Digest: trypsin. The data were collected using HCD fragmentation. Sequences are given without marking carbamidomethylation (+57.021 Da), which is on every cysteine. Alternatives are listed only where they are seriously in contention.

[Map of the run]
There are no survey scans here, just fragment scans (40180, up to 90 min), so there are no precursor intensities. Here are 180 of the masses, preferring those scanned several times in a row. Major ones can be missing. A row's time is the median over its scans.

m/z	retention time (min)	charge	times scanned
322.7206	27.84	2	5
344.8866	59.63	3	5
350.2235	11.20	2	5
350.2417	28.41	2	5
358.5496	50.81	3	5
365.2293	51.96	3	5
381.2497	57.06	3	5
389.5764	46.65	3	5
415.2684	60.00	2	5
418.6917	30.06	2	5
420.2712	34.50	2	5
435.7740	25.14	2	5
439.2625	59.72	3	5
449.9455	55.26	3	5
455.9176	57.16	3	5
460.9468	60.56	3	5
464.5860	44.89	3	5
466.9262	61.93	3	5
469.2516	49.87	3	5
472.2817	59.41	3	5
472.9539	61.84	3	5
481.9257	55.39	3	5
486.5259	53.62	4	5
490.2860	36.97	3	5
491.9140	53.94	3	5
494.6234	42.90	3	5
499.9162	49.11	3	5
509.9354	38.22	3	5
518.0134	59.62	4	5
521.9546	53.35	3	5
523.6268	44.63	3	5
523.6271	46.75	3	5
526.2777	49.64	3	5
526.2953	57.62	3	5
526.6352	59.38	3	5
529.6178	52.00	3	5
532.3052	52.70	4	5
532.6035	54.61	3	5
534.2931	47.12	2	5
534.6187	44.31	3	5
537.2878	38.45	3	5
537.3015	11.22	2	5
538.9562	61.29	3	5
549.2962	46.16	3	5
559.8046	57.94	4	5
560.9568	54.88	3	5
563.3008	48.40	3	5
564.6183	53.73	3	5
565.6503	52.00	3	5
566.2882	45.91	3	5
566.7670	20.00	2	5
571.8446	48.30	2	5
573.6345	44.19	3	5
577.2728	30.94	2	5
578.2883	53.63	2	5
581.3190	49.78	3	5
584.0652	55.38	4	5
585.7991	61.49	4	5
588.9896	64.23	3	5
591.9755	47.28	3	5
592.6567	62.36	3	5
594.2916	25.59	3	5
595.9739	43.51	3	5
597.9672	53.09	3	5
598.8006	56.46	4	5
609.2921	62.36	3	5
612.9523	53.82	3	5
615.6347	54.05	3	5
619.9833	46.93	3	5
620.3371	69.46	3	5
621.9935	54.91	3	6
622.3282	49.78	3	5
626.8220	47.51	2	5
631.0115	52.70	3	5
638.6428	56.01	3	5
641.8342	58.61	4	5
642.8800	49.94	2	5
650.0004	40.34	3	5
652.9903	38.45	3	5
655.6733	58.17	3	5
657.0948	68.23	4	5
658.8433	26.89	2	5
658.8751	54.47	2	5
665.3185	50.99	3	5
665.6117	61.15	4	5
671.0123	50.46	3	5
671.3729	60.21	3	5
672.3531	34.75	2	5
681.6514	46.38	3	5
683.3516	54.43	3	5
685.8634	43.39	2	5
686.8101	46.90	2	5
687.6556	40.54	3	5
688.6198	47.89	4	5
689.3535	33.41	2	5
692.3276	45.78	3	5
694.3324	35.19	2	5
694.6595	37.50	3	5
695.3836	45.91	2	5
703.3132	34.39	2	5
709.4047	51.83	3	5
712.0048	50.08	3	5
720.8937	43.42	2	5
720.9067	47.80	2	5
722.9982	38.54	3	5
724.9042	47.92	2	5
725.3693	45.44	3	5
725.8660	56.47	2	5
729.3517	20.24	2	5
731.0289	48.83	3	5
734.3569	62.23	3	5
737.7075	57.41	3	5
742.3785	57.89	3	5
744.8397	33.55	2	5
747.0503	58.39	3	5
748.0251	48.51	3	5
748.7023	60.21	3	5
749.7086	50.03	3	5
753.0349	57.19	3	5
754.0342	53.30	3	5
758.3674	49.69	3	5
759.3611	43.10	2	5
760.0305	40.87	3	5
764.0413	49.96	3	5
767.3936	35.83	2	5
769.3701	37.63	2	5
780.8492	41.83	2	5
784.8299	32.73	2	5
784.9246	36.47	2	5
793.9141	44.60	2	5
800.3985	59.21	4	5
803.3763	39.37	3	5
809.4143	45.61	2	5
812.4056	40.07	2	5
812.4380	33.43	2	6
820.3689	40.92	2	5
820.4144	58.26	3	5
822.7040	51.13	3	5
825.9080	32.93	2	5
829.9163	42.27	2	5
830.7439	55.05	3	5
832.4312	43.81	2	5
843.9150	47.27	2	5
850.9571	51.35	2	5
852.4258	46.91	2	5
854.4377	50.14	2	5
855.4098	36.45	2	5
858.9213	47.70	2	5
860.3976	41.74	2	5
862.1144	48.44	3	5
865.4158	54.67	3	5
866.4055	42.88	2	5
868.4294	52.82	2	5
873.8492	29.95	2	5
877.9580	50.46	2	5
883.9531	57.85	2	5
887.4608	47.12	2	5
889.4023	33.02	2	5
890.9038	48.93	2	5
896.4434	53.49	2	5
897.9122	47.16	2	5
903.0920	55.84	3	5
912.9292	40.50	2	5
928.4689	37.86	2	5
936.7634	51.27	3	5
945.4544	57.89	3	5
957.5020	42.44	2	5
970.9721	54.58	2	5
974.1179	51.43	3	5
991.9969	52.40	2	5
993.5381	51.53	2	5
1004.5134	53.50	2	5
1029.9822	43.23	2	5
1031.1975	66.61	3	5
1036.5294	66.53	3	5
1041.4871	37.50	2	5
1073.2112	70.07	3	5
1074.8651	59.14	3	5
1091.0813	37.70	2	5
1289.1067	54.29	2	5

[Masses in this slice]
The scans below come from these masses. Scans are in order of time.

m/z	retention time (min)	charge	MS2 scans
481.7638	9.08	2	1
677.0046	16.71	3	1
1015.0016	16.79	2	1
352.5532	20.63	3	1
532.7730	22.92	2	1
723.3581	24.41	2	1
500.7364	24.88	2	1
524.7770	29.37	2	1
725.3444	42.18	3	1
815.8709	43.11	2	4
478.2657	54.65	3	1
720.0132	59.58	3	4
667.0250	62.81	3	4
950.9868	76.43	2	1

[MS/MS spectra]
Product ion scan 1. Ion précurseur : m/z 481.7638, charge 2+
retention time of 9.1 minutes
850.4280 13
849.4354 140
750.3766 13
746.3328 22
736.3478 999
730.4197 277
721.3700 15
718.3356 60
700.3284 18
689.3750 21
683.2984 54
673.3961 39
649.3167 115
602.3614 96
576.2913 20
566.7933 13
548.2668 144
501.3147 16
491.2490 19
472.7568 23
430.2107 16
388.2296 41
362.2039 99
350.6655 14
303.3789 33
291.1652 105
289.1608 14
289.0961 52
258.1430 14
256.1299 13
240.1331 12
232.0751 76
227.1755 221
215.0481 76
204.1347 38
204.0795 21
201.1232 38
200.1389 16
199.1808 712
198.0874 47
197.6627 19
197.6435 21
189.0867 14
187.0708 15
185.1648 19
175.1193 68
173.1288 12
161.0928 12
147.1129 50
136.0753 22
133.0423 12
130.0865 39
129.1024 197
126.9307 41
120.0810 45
Possible peptides:
1. LLSTGEASGK: 0.99
Peak identities:
y1 +K	147.11
y2 +G	204.13
y3 +S	291.17
y4 +A	362.20
y5 +E	491.25
y6 +G	548.27
y7 +T	649.32
y8 +S	736.35
y9 +L	849.44
b2 +LL	227.18
y1-H2O	129.10
y1-NH3	130.09
y8-H2O	718.34
a2	199.18
parent-H2O++	472.76
ST-CO internal	161.09
LS-CO internal	173.13
GE internal	187.07
ST internal	189.09
LS internal	201.12

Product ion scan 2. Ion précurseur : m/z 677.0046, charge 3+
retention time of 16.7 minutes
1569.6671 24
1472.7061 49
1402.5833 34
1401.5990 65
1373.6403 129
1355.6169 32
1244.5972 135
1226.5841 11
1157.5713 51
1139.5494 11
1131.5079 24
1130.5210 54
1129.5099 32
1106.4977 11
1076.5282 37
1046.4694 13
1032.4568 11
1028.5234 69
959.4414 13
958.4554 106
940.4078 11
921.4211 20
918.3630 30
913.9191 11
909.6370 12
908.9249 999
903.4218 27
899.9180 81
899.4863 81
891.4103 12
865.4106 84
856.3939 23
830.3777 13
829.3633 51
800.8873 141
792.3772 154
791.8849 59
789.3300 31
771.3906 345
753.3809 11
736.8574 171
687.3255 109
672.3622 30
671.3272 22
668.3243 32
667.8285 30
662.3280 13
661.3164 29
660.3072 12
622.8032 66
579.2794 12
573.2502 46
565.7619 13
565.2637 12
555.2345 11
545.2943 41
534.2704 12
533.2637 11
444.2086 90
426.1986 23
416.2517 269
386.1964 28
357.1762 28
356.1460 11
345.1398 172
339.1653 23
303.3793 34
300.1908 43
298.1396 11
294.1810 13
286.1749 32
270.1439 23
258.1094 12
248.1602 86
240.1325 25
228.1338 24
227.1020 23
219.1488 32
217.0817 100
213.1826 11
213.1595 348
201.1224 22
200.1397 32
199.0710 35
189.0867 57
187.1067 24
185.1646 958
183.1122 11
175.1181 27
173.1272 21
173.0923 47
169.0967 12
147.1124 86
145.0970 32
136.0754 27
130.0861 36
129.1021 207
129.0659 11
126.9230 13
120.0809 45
Possible peptides:
1. LVSEQVESEEKPEEPATK: 0.99
Peak identities:
y1 +K	147.11
y2 +T	248.16
y4 +PA	416.25
y5 +E	545.29
y7 +PE	771.39
y7++	386.20
y8 +K	899.49
y9 +E	1028.52
y10 +E	1157.57
y10++	579.28
y11 +S	1244.60
y11++	622.80
y12 +E	1373.64
y12++	687.33
y13 +V	1472.71
y13++	736.86
y14++ +Q	800.89
y15++ +E	865.41
y16++ +S	908.92
y17++ +V	958.46
b2 +LV	213.16
b3 +S	300.19
b10	1130.52
y1-H2O	129.10
y1-NH3	130.09
y7-H2O	753.38
y10-H2O	1139.55
y11-H2O	1226.58
y12-H2O	1355.62
y14-H2O++	791.88
y14-NH3++	792.38
y15-H2O++	856.39
y16-H2O++	899.92
a2	185.16
parent-NH3+++	671.33
AT-CO internal	145.10
PA internal	169.10
AT internal	173.09
VS internal	187.11
SE-CO internal	189.09
SE-H2O internal	199.07
QV-CO internal	200.14
SE internal	217.08
PE internal	227.10
QV internal	228.13
EQ internal	258.11
PAT internal	270.14
EPA internal	298.14
EQV-H2O internal	339.17
SEQ internal	345.14
PEE internal	356.15
EQV internal	357.18
VSEQ internal	444.21

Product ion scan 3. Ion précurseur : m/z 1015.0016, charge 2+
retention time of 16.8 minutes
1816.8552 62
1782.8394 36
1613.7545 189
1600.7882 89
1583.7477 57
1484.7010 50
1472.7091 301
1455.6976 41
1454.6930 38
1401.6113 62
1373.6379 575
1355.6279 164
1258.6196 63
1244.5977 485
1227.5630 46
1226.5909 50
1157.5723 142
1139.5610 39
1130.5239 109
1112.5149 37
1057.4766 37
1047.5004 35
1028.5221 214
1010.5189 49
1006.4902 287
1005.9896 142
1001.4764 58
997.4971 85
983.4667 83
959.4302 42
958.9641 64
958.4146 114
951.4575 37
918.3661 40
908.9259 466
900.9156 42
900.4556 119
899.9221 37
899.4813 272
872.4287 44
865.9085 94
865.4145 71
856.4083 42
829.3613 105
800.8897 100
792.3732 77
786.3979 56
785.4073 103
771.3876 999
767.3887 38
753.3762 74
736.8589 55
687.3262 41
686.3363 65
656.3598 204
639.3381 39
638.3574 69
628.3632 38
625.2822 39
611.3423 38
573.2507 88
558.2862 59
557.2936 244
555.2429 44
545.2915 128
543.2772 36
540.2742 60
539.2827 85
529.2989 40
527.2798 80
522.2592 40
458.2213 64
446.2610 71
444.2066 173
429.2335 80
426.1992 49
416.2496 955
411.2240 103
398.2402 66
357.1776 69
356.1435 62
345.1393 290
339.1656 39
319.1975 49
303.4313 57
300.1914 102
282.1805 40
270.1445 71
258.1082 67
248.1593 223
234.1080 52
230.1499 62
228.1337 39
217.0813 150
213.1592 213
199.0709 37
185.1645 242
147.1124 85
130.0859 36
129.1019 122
The same neutral mass as scan 2, at another charge and at about the same time. Recurring here: that scan's y11, y12, y12++, y13, y13++, y14++, y15++ and y16++.
Possible peptides:
1. LVSEQVESEEKPEEPATK: 0.99
Peak identities:
y1 +K	147.11
y2 +T	248.16
y3 +A	319.20
y4 +P	416.25
y5 +E	545.29
y7 +PE	771.39
y8 +K	899.48
y9 +E	1028.52
y10 +E	1157.57
y11 +S	1244.60
y12 +E	1373.64
y12++	687.33
y13 +V	1472.71
y13++	736.86
y14++ +Q	800.89
y15++ +E	865.41
y16 +S	1816.86
y16++	908.93
b2 +LV	213.16
b3 +S	300.19
b4 +E	429.23
b5 +Q	557.29
b6 +V	656.36
b7 +E	785.41
b8 +S	872.43
b9 +E	1001.48
b10 +E	1130.52
b11 +K	1258.62
b13 +PE	1484.70
b14 +E	1613.75
y1-H2O	129.10
y1-NH3	130.09
y2-H2O	230.15
y4-H2O	398.24
y5-H2O	527.28
y7-H2O	753.38
y9-H2O	1010.52
y10-H2O	1139.56
y11-H2O	1226.59
y11-NH3	1227.56
y12-H2O	1355.63
y13-H2O	1454.69
y13-NH3	1455.70
y14-NH3	1583.75
y14-NH3++	792.37
y15-H2O++	856.41
y16-H2O++	899.92
b3-H2O	282.18
b4-H2O	411.22
b5-H2O	539.28
b6-H2O	638.36
b6-NH3	639.34
b7-H2O	767.39
b9-H2O	983.47
b10-H2O	1112.51
a2	185.16
a5	529.30
a6	628.36
parent-H2O++	1005.99
parent-NH3++	1006.49
SE-H2O internal	199.07
SE internal	217.08
QV internal	228.13
EQ internal	258.11
PAT internal	270.14
EQV-H2O internal	339.17
SEQ internal	345.14
PEE internal	356.14
EQV internal	357.18
VSEQ internal	444.21
PEEPAT internal	625.28
y15++ M+1	865.91

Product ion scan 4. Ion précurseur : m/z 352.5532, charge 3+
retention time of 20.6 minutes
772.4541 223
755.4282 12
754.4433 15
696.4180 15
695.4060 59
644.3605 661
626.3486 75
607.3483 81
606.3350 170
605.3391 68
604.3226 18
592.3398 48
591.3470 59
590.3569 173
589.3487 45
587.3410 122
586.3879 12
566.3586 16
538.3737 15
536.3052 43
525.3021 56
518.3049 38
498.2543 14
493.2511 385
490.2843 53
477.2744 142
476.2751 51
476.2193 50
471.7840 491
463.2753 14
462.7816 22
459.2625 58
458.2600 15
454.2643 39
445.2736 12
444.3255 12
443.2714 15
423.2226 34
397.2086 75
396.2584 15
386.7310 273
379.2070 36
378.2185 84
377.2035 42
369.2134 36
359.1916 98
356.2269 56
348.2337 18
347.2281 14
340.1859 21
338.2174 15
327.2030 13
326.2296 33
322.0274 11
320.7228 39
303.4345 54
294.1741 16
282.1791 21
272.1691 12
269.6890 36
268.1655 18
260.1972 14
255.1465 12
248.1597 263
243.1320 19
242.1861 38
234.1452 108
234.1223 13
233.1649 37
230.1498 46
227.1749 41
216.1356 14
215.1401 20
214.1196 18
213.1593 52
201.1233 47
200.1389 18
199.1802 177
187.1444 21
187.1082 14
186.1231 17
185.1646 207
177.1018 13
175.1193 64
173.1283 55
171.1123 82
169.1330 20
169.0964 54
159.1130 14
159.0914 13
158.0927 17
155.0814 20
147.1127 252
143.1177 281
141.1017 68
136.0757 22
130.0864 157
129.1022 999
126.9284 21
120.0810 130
Possible peptides:
1. IGLKGPLETK: 0.99
Peak identities:
y1 +K	147.11
y2 +T	248.16
y3 +E	377.20
y4 +L	490.28
y5 +P	587.34
y5++	294.17
y6 +G	644.36
y7 +K	772.45
y7++	386.73
y8++ +L	443.27
y9++ +G	471.78
b2 +IG	171.11
b6	566.36
y1-H2O	129.10
y1-NH3	130.09
y2-H2O	230.15
y3-H2O	359.19
y6-H2O	626.35
y7-H2O	754.44
y7-NH3	755.43
y7-NH3++	378.22
y9-H2O++	462.78
y9-NH3++	463.28
a2	143.12
a6	538.37
GP internal	155.08
KG internal	186.12
LE-CO internal	215.14
LK internal	242.19
LE internal	243.13
GPL internal	268.17
PLE internal	340.19
GLKG internal	356.23
LKGP internal	396.26
GPLE internal	397.21

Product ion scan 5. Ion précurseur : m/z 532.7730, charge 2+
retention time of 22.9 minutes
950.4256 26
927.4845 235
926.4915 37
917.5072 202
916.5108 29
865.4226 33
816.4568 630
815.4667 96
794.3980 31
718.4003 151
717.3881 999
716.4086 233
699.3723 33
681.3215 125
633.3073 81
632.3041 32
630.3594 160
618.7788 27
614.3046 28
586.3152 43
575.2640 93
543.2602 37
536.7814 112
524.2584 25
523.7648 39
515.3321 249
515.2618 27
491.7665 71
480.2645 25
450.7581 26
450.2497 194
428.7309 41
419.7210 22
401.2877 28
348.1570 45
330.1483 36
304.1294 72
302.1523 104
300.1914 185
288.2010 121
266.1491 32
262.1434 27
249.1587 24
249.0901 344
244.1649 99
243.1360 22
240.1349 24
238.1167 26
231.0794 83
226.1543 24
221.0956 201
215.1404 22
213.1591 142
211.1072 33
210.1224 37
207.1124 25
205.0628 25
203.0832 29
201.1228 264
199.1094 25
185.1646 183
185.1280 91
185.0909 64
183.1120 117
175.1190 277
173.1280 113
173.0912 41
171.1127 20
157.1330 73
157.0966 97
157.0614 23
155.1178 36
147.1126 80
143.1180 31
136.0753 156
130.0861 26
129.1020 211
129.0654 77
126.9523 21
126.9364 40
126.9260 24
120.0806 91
Possible peptides:
1. M[+15.9949]TVSDNILR: 0.99
Peak identities:
y1 +R	175.12
y2 +L	288.20
y3 +I	401.29
y4 +N	515.33
y5 +D	630.36
y6 +S	717.39
y7 +V	816.46
y8 +T	917.51
b2 +M[+15.9949]T	249.09
b3 +V	348.16
y6-H2O	699.37
y8-H2O++	450.25
b2-CH4SO	185.09
b2-H2O	231.08
b3-H2O	330.15
a2	221.10
parent-H2O++	523.76
parent-NH3++	524.26
TV-CO internal	173.13
TV-H2O internal	183.11
TV internal	201.12

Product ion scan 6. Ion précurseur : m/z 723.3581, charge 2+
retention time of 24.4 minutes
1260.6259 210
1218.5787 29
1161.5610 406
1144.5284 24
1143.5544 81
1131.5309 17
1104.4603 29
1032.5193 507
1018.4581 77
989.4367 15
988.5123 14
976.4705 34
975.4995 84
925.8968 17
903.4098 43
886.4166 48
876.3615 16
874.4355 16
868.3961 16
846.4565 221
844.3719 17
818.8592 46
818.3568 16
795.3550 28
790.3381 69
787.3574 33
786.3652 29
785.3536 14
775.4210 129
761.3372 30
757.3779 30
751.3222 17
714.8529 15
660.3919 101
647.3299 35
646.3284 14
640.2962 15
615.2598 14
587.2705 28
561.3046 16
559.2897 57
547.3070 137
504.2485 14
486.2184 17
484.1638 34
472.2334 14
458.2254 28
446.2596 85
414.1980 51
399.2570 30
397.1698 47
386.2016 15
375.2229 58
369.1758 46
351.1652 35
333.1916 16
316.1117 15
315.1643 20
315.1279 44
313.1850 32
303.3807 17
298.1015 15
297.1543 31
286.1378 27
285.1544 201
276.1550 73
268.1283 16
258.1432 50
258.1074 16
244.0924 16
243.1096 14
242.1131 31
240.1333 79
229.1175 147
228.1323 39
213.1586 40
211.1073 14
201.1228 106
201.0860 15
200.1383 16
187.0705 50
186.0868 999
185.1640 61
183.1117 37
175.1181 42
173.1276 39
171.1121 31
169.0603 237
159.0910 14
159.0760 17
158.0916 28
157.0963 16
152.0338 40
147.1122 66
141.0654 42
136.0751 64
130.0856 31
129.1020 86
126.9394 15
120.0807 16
Possible peptides:
1. GQVEGEADITAVEK: 0.99
Peak identities:
y1 +K	147.11
y2 +E	276.16
y3 +V	375.22
y4 +A	446.26
y5 +T	547.31
y6 +I	660.39
y7 +D	775.42
y8 +A	846.46
y9 +E	975.50
y10 +G	1032.52
y11 +E	1161.56
y12 +V	1260.63
b2 +GQ	186.09
b3 +V	285.15
b4 +E	414.20
y1-H2O	129.10
y1-NH3	130.09
y2-H2O	258.14
y11-H2O	1143.55
y11-NH3	1144.53
b2-NH3	169.06
b3-NH3	268.13
b4-NH3	397.17
a2	158.09
a4	386.20
EG-CO internal	159.08
AV internal	171.11
EG internal	187.07
QV-CO internal	200.14
EA internal	201.09
VE-CO internal	201.12
VE-H2O internal	211.11
QV internal	228.13
VE internal	229.12
GEA internal	258.11
VEG internal	286.14
EGE-H2O internal	298.10
EGE internal	316.11

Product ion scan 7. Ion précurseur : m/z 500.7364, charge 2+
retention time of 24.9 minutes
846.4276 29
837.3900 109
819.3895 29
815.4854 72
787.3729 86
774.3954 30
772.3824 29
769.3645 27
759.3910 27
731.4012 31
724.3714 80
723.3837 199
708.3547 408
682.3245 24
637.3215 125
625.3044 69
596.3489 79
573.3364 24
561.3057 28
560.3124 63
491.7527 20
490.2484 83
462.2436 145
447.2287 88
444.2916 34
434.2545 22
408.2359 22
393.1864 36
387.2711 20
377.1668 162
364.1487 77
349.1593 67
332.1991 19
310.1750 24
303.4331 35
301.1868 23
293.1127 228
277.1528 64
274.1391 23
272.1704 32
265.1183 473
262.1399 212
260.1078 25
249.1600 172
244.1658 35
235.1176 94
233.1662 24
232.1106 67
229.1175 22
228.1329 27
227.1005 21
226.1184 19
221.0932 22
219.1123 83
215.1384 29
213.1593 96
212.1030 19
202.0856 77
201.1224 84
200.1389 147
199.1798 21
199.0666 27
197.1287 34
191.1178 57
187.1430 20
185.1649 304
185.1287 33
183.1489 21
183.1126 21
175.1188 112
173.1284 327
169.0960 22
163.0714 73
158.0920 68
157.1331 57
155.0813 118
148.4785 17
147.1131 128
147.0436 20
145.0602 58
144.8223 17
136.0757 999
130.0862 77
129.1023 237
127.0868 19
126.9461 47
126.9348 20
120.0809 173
Possible peptides:
1. YEAFIDDK: 0.99
Peak identities:
y1 +K	147.11
y2 +D	262.14
y3 +D	377.17
y4 +I	490.25
y5 +F	637.32
y6 +A	708.35
y7 +E	837.39
b2 +YE	293.11
b3 +A	364.15
y1-H2O	129.10
y1-NH3	130.09
y7-H2O	819.39
a2	265.12
AF-CO internal	191.12
ID-CO internal	201.12
AF internal	219.11
ID internal	229.12
AFI internal	332.20
imm. F	120.08
imm. Y	136.08

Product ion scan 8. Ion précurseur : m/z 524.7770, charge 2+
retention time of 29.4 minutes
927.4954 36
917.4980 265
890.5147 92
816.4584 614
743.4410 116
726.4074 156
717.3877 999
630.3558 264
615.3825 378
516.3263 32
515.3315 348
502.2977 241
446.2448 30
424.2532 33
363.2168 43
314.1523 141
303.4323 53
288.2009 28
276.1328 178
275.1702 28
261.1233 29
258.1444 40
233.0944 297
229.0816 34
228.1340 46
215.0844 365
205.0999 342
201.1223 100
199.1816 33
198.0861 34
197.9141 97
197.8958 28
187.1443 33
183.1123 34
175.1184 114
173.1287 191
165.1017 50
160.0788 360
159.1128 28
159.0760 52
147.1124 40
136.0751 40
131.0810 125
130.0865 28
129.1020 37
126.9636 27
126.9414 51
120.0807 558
Against scan 5, the neutral mass is about 15.99 Da lighter. Shared peaks include that scan's y1, y2, y4, y5, y6, y7 and y8. Moved by the same mass: that scan's b2 to 233.09.
Possible peptides:
1. MTVSDNILR: 0.99
Peak identities:
y1 +R	175.12
y2 +L	288.20
y4 +NI	515.33
y5 +D	630.36
y6 +S	717.39
y7 +V	816.46
y8 +T	917.50
b2 +MT	233.09
b2-H2O	215.08
b3-H2O	314.15
a2	205.10
TV-CO internal	173.13
TV-H2O internal	183.11
TV internal	201.12
NI internal	228.13

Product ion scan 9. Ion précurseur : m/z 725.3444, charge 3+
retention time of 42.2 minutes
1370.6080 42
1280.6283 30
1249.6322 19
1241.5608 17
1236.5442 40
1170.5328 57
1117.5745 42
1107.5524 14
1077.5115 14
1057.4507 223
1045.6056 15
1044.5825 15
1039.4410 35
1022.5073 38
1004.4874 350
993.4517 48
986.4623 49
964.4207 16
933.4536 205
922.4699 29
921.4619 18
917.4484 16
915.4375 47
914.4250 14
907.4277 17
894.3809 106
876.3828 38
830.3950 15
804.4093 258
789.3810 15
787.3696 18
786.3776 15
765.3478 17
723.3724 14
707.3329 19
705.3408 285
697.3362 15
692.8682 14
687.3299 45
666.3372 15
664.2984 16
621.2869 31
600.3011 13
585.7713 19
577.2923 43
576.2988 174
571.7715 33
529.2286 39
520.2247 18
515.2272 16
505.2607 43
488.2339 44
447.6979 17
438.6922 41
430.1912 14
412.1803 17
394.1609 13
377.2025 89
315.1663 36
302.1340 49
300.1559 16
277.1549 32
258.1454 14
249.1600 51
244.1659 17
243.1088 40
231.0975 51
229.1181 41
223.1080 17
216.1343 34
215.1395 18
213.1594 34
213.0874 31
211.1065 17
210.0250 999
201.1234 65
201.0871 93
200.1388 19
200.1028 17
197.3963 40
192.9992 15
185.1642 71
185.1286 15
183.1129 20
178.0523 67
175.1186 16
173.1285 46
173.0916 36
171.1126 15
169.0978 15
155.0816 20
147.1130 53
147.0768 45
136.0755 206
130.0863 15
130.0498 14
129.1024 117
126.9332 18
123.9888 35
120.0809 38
Possible peptides:
1. SKETAM[+15.9949]TEYIAEVEAQTEK: 0.99
Peak identities:
y1 +K	147.11
y3 +TE	377.20
y4 +Q	505.26
y5 +A	576.30
y6 +E	705.34
y7 +V	804.41
y8 +E	933.45
y9 +A	1004.49
y10 +I	1117.57
y11 +Y	1280.63
b2 +SK	216.13
b3++ +E	173.09
b6 +TAM[+15.9949]	664.30
b7 +T	765.35
b8 +E	894.38
b8++	447.70
b9 +Y	1057.45
b9++	529.23
b10 +I	1170.53
b10++	585.77
b11 +A	1241.56
b11++	621.29
b12 +E	1370.61
y1-H2O	129.10
y1-NH3	130.09
y2-H2O	258.15
y4-NH3	488.23
y6-H2O	687.33
b6-CH4SO	600.30
b8-H2O	876.38
b8-H2O++	438.69
b9-CH4SO	993.45
b9-H2O	1039.44
b9-H2O++	520.22
IA internal	185.13
AQ internal	200.10
AE internal	201.09
EV-CO internal	201.12
EV-H2O internal	211.11
ET-H2O internal	213.09
EV internal	229.12
ET internal	231.10
YI-CO internal	249.16
YI internal	277.15
AEV internal	300.16
ETA internal	302.13
TEY internal	394.16
EAQT internal	430.19
imm. Y	136.08

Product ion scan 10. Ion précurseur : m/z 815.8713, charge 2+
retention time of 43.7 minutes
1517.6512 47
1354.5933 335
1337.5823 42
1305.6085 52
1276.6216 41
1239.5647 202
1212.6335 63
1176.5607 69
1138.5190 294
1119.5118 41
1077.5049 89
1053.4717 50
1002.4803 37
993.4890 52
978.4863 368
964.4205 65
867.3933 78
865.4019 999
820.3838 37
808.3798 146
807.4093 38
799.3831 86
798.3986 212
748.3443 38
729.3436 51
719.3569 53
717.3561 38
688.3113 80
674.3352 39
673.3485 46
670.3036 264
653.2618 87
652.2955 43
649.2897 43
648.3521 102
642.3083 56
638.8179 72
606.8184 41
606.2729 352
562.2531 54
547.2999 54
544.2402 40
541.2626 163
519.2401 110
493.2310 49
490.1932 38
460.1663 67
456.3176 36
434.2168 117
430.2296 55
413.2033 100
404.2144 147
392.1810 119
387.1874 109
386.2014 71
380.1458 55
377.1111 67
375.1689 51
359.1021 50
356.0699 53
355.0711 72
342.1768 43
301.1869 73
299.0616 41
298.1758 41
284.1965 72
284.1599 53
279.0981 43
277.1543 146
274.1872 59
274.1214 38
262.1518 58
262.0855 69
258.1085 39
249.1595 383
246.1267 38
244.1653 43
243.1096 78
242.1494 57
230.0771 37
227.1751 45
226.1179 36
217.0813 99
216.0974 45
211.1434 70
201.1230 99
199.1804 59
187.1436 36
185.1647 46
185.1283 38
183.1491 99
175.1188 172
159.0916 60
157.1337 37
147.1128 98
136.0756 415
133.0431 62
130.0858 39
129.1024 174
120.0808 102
Possible peptides:
1. IYDTCIGCTLCVR: 0.99
Peak identities:
y1 +R	175.12
y2 +V	274.19
y3 +C	434.22
y4 +L	547.30
y5 +T	648.35
y6 +C	808.38
y7 +G	865.40
y8 +I	978.49
y9 +C	1138.52
y10 +T	1239.56
y11 +D	1354.59
y12 +Y	1517.65
b2 +IY	277.15
b3 +D	392.18
b4 +T	493.23
b5 +C	653.26
a2	249.16
DT internal	217.08
CI-CO internal	246.13
TC internal	262.09
CI internal	274.12
YD internal	279.10
DTC-H2O internal	359.10
TCI internal	375.17
DTC internal	377.11
YDT internal	380.15
DTCI internal	490.19
imm. C(cam)	133.04
imm. Y	136.08

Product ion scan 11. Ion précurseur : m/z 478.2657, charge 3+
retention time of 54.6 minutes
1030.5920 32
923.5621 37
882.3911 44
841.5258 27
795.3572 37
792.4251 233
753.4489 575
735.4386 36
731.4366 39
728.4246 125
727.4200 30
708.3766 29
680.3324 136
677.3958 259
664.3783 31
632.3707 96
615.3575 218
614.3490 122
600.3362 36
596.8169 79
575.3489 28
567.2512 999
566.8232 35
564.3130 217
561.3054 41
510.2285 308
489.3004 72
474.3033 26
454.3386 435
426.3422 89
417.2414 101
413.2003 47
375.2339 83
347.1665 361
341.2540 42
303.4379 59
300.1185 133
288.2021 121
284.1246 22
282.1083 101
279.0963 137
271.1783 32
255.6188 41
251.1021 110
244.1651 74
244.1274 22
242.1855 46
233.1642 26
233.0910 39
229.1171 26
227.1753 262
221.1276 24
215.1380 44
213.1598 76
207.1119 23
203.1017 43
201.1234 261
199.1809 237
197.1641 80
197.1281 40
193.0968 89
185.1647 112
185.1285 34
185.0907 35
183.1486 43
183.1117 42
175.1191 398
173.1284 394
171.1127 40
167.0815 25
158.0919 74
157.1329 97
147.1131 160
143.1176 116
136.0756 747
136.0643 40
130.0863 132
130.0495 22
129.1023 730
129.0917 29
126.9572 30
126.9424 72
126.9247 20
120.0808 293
Possible peptides:
1. KLVIPSDLGYGDR: 0.99
Peak identities:
y1 +R	175.12
y3 +GD	347.17
y4 +Y	510.23
y4++	255.62
y5 +G	567.25
y5++	284.12
y6 +L	680.33
y7 +D	795.36
y8 +S	882.39
b2 +KL	242.19
b3 +V	341.25
b4 +I	454.34
b7 +PSD	753.45
b9 +LG	923.56
y1-NH3	158.09
b7-H2O	735.44
a4	426.34
PSD-H2O internal	282.11
PSD internal	300.12
IPSD internal	413.20
imm. Y	136.08

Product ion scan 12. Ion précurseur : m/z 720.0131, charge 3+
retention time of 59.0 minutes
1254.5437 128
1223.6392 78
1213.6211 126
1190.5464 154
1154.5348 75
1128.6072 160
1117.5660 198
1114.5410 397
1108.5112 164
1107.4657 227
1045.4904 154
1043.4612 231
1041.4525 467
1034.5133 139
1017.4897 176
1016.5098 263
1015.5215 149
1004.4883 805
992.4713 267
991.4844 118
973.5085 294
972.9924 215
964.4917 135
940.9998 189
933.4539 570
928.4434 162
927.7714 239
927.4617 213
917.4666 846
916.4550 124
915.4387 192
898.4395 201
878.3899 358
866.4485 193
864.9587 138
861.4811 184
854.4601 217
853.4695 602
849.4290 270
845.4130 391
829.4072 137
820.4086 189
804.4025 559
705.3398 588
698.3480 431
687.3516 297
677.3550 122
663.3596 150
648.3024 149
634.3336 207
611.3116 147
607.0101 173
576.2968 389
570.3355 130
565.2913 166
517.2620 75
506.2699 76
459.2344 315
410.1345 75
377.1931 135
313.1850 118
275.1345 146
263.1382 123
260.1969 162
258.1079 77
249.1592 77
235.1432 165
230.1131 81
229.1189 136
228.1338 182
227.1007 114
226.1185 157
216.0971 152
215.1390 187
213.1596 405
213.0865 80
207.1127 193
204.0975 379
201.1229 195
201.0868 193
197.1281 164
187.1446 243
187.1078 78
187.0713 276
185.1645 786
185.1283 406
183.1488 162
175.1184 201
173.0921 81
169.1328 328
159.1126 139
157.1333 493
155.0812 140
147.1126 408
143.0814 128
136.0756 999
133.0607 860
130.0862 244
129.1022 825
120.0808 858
Against scan 9, this peptide measures about 15.99 Da lighter. Recurring here: that scan's b3++, y1, y5, y6, y7, y8, y9 and y10. Moved by the same mass: that scan's b6 to 648.30, b8 to 878.39, b9 to 1041.45, b10 to 1154.53.
Possible peptides:
1. SKETAMTEYIAEVEAQTEK: 0.99
Peak identities:
y1 +K	147.11
y5	576.30
y6 +E	705.34
y7 +V	804.40
y8 +E	933.45
y9 +A	1004.49
y10 +I	1117.57
b3++ +SKE	173.09
b5 +TA	517.26
b6 +M	648.30
b8 +TE	878.39
b9 +Y	1041.45
b10 +I	1154.53
y1-H2O	129.10
y1-NH3	130.09
y8-H2O	915.44
imm. Y	136.08

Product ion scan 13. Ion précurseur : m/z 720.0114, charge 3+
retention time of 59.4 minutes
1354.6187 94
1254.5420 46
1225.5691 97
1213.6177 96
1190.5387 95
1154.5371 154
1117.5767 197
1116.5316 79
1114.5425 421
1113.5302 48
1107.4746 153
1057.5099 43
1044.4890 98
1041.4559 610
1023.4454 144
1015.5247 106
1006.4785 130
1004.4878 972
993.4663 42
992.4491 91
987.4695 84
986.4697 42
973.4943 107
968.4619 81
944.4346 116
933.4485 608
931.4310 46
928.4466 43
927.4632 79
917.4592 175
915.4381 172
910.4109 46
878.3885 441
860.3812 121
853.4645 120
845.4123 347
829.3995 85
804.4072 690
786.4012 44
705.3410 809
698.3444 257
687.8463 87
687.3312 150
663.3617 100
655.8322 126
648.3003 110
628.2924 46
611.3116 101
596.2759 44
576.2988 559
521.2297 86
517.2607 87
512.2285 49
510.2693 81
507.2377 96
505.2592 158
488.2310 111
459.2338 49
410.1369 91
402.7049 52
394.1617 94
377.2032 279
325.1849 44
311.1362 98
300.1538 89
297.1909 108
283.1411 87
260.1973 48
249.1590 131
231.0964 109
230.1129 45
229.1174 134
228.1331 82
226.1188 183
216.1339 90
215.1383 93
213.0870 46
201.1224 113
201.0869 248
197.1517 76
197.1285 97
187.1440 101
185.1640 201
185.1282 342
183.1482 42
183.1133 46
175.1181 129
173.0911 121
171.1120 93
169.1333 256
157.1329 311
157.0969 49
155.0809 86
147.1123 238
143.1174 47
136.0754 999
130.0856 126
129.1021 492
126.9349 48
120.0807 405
Same precursor as scan 12 and at about the same time. Shared peaks include that scan's b10, y1, y5, y6, y7, y8, y9 and y10.
Possible peptides:
1. SKETAMTEYIAEVEAQTEK: 0.99
Peak identities:
y1 +K	147.11
y3 +TE	377.20
y4 +Q	505.26
y5 +A	576.30
y6 +E	705.34
y7 +V	804.41
y7++	402.70
y8 +E	933.45
y9 +A	1004.49
y10 +I	1117.58
b2 +SK	216.13
b3++ +E	173.09
b5 +TA	517.26
b6 +M	648.30
b8 +TE	878.39
b9 +Y	1041.46
b9++	521.23
b10 +I	1154.54
b11 +A	1225.57
b12 +E	1354.62
y1-H2O	129.10
y1-NH3	130.09
y4-NH3	488.23
y6-H2O	687.33
y7-H2O	786.40
y8-H2O	915.44
y9-H2O	986.47
y9-NH3	987.47
b8-H2O	860.38
b9-H2O	1023.45
b9-H2O++	512.23
IA-CO internal	157.13
IA internal	185.13
AE internal	201.09
EV-CO internal	201.12
ET-H2O internal	213.09
EV internal	229.12
QT internal	230.11
ET internal	231.10
AEV internal	300.15
TEY internal	394.16
imm. Y	136.08

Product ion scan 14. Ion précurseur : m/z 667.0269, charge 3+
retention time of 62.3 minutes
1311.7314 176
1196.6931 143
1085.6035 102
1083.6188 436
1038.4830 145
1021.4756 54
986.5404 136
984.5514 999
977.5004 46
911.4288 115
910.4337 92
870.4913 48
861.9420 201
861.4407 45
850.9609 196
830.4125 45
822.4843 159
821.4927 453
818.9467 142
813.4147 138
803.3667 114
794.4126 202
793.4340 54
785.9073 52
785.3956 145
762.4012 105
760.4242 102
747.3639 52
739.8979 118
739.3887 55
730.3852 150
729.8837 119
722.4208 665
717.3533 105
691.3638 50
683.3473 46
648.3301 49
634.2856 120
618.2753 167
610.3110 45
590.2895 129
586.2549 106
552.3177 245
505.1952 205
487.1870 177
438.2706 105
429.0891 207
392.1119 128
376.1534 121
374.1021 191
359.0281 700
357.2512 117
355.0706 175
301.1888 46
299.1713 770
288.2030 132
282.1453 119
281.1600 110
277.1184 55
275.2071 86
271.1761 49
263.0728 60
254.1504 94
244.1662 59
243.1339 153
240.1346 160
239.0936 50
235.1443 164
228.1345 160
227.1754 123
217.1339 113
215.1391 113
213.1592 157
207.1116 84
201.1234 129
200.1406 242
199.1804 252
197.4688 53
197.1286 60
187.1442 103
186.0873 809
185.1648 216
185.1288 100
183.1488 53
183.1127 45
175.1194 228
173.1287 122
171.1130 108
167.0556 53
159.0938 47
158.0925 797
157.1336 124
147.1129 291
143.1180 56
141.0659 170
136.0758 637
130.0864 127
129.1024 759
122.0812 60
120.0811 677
Possible peptides:
1. NAIIEM[+15.9949]DLVYVGINYKK: 0.99
Peak identities:
y1 +K	147.11
y2 +K	275.21
y3 +Y	438.27
y4 +N	552.32
y6 +GI	722.42
y7 +V	821.49
y8 +Y	984.55
y9 +V	1083.62
y10 +L	1196.69
y11 +D	1311.73
y12++ +M[+15.9949]	729.88
y13++ +E	794.41
y14++ +I	850.96
b2 +NA	186.09
b3 +I	299.17
b7	803.37
y1-H2O	129.10
y1-NH3	130.09
y13-H2O++	785.40
y14-CH4SO++	818.95
b3-H2O	281.16
b3-NH3	282.15
a2	158.09
a3	271.18
GI-CO internal	143.12
AI-CO internal	157.13
GI internal	171.11
AI internal	185.13
LV-CO internal	185.16
II-CO internal	199.18
IN-CO internal	200.14
LV internal	213.16
IE-CO internal	215.14
II internal	227.18
IN internal	228.13
IE internal	243.13
EM[+15.9949]D-H2O internal	374.10
M[+15.9949]DL internal	376.15
EM[+15.9949]D internal	392.11
IEM[+15.9949]D internal	505.20
imm. Y	136.08
a2 M+1	159.09
y12++ M+1	730.39

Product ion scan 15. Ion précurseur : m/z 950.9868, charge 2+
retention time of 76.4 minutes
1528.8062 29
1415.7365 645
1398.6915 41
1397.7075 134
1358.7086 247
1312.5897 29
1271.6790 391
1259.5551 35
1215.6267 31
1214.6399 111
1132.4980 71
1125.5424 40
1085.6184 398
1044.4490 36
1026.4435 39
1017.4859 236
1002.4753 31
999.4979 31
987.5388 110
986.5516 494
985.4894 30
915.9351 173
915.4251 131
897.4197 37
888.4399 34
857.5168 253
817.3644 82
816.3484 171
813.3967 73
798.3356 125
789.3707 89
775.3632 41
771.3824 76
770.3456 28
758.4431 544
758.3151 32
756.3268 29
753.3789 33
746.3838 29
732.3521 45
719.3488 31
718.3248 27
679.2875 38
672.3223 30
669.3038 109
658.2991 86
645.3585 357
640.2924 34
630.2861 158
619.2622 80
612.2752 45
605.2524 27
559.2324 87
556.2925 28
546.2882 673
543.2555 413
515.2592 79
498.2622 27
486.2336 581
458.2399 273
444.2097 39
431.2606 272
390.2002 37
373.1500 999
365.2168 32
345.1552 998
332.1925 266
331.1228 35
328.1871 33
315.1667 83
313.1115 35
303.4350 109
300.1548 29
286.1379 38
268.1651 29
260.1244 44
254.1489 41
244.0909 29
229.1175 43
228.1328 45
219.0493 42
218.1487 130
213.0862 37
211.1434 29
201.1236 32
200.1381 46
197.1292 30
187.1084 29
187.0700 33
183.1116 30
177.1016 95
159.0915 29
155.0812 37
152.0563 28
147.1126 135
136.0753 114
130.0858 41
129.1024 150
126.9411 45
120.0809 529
Possible peptides:
1. [-17.0265]-QGGFLGSGEVEVLVDVNAK: 0.99
Peak identities:
y1 +K	147.11
y2 +A	218.15
y3 +N	332.19
y4 +V	431.26
y5 +D	546.29
y6 +V	645.36
y7 +L	758.44
y8 +V	857.52
y9 +E	986.55
y10 +V	1085.62
y12 +GE	1271.68
y13 +S	1358.71
y14 +G	1415.74
y15 +L	1528.81
b4	373.15
b5 +L	486.23
b6 +G	543.26
b7 +S	630.29
b9 +GE	816.35
b10 +V	915.43
b11 +E	1044.45
y1-H2O	129.10
y1-NH3	130.09
y2-H2O	200.14
y2-NH3	201.12
y3-NH3	315.17
y14-H2O	1397.71
y14-NH3	1398.69
b7-H2O	612.28
b8-H2O	669.30
b9-H2O	798.34
b10-H2O	897.42
b11-H2O	1026.44
a4	345.16
a5	458.24
a6	515.26
GE internal	187.07
EV internal	229.12
GEV internal	286.14
VEV internal	328.19
GSGE internal	331.12
imm. F	120.08

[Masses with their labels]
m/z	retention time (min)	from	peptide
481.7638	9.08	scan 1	LLSTGEASGK
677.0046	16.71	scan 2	LVSEQVESEEKPEEPATK
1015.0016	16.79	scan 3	LVSEQVESEEKPEEPATK
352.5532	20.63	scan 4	IGLKGPLETK
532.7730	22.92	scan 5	M[+15.9949]TVSDNILR
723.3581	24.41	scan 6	GQVEGEADITAVEK
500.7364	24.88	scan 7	YEAFIDDK
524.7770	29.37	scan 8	MTVSDNILR
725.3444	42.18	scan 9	SKETAM[+15.9949]TEYIAEVEAQTEK
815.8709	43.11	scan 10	IYDTCIGCTLCVR
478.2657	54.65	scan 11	KLVIPSDLGYGDR
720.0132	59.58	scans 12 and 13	SKETAMTEYIAEVEAQTEK
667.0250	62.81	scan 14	NAIIEM[+15.9949]DLVYVGINYKK
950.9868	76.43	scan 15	[-17.0265]-QGGFLGSGEVEVLVDVNAK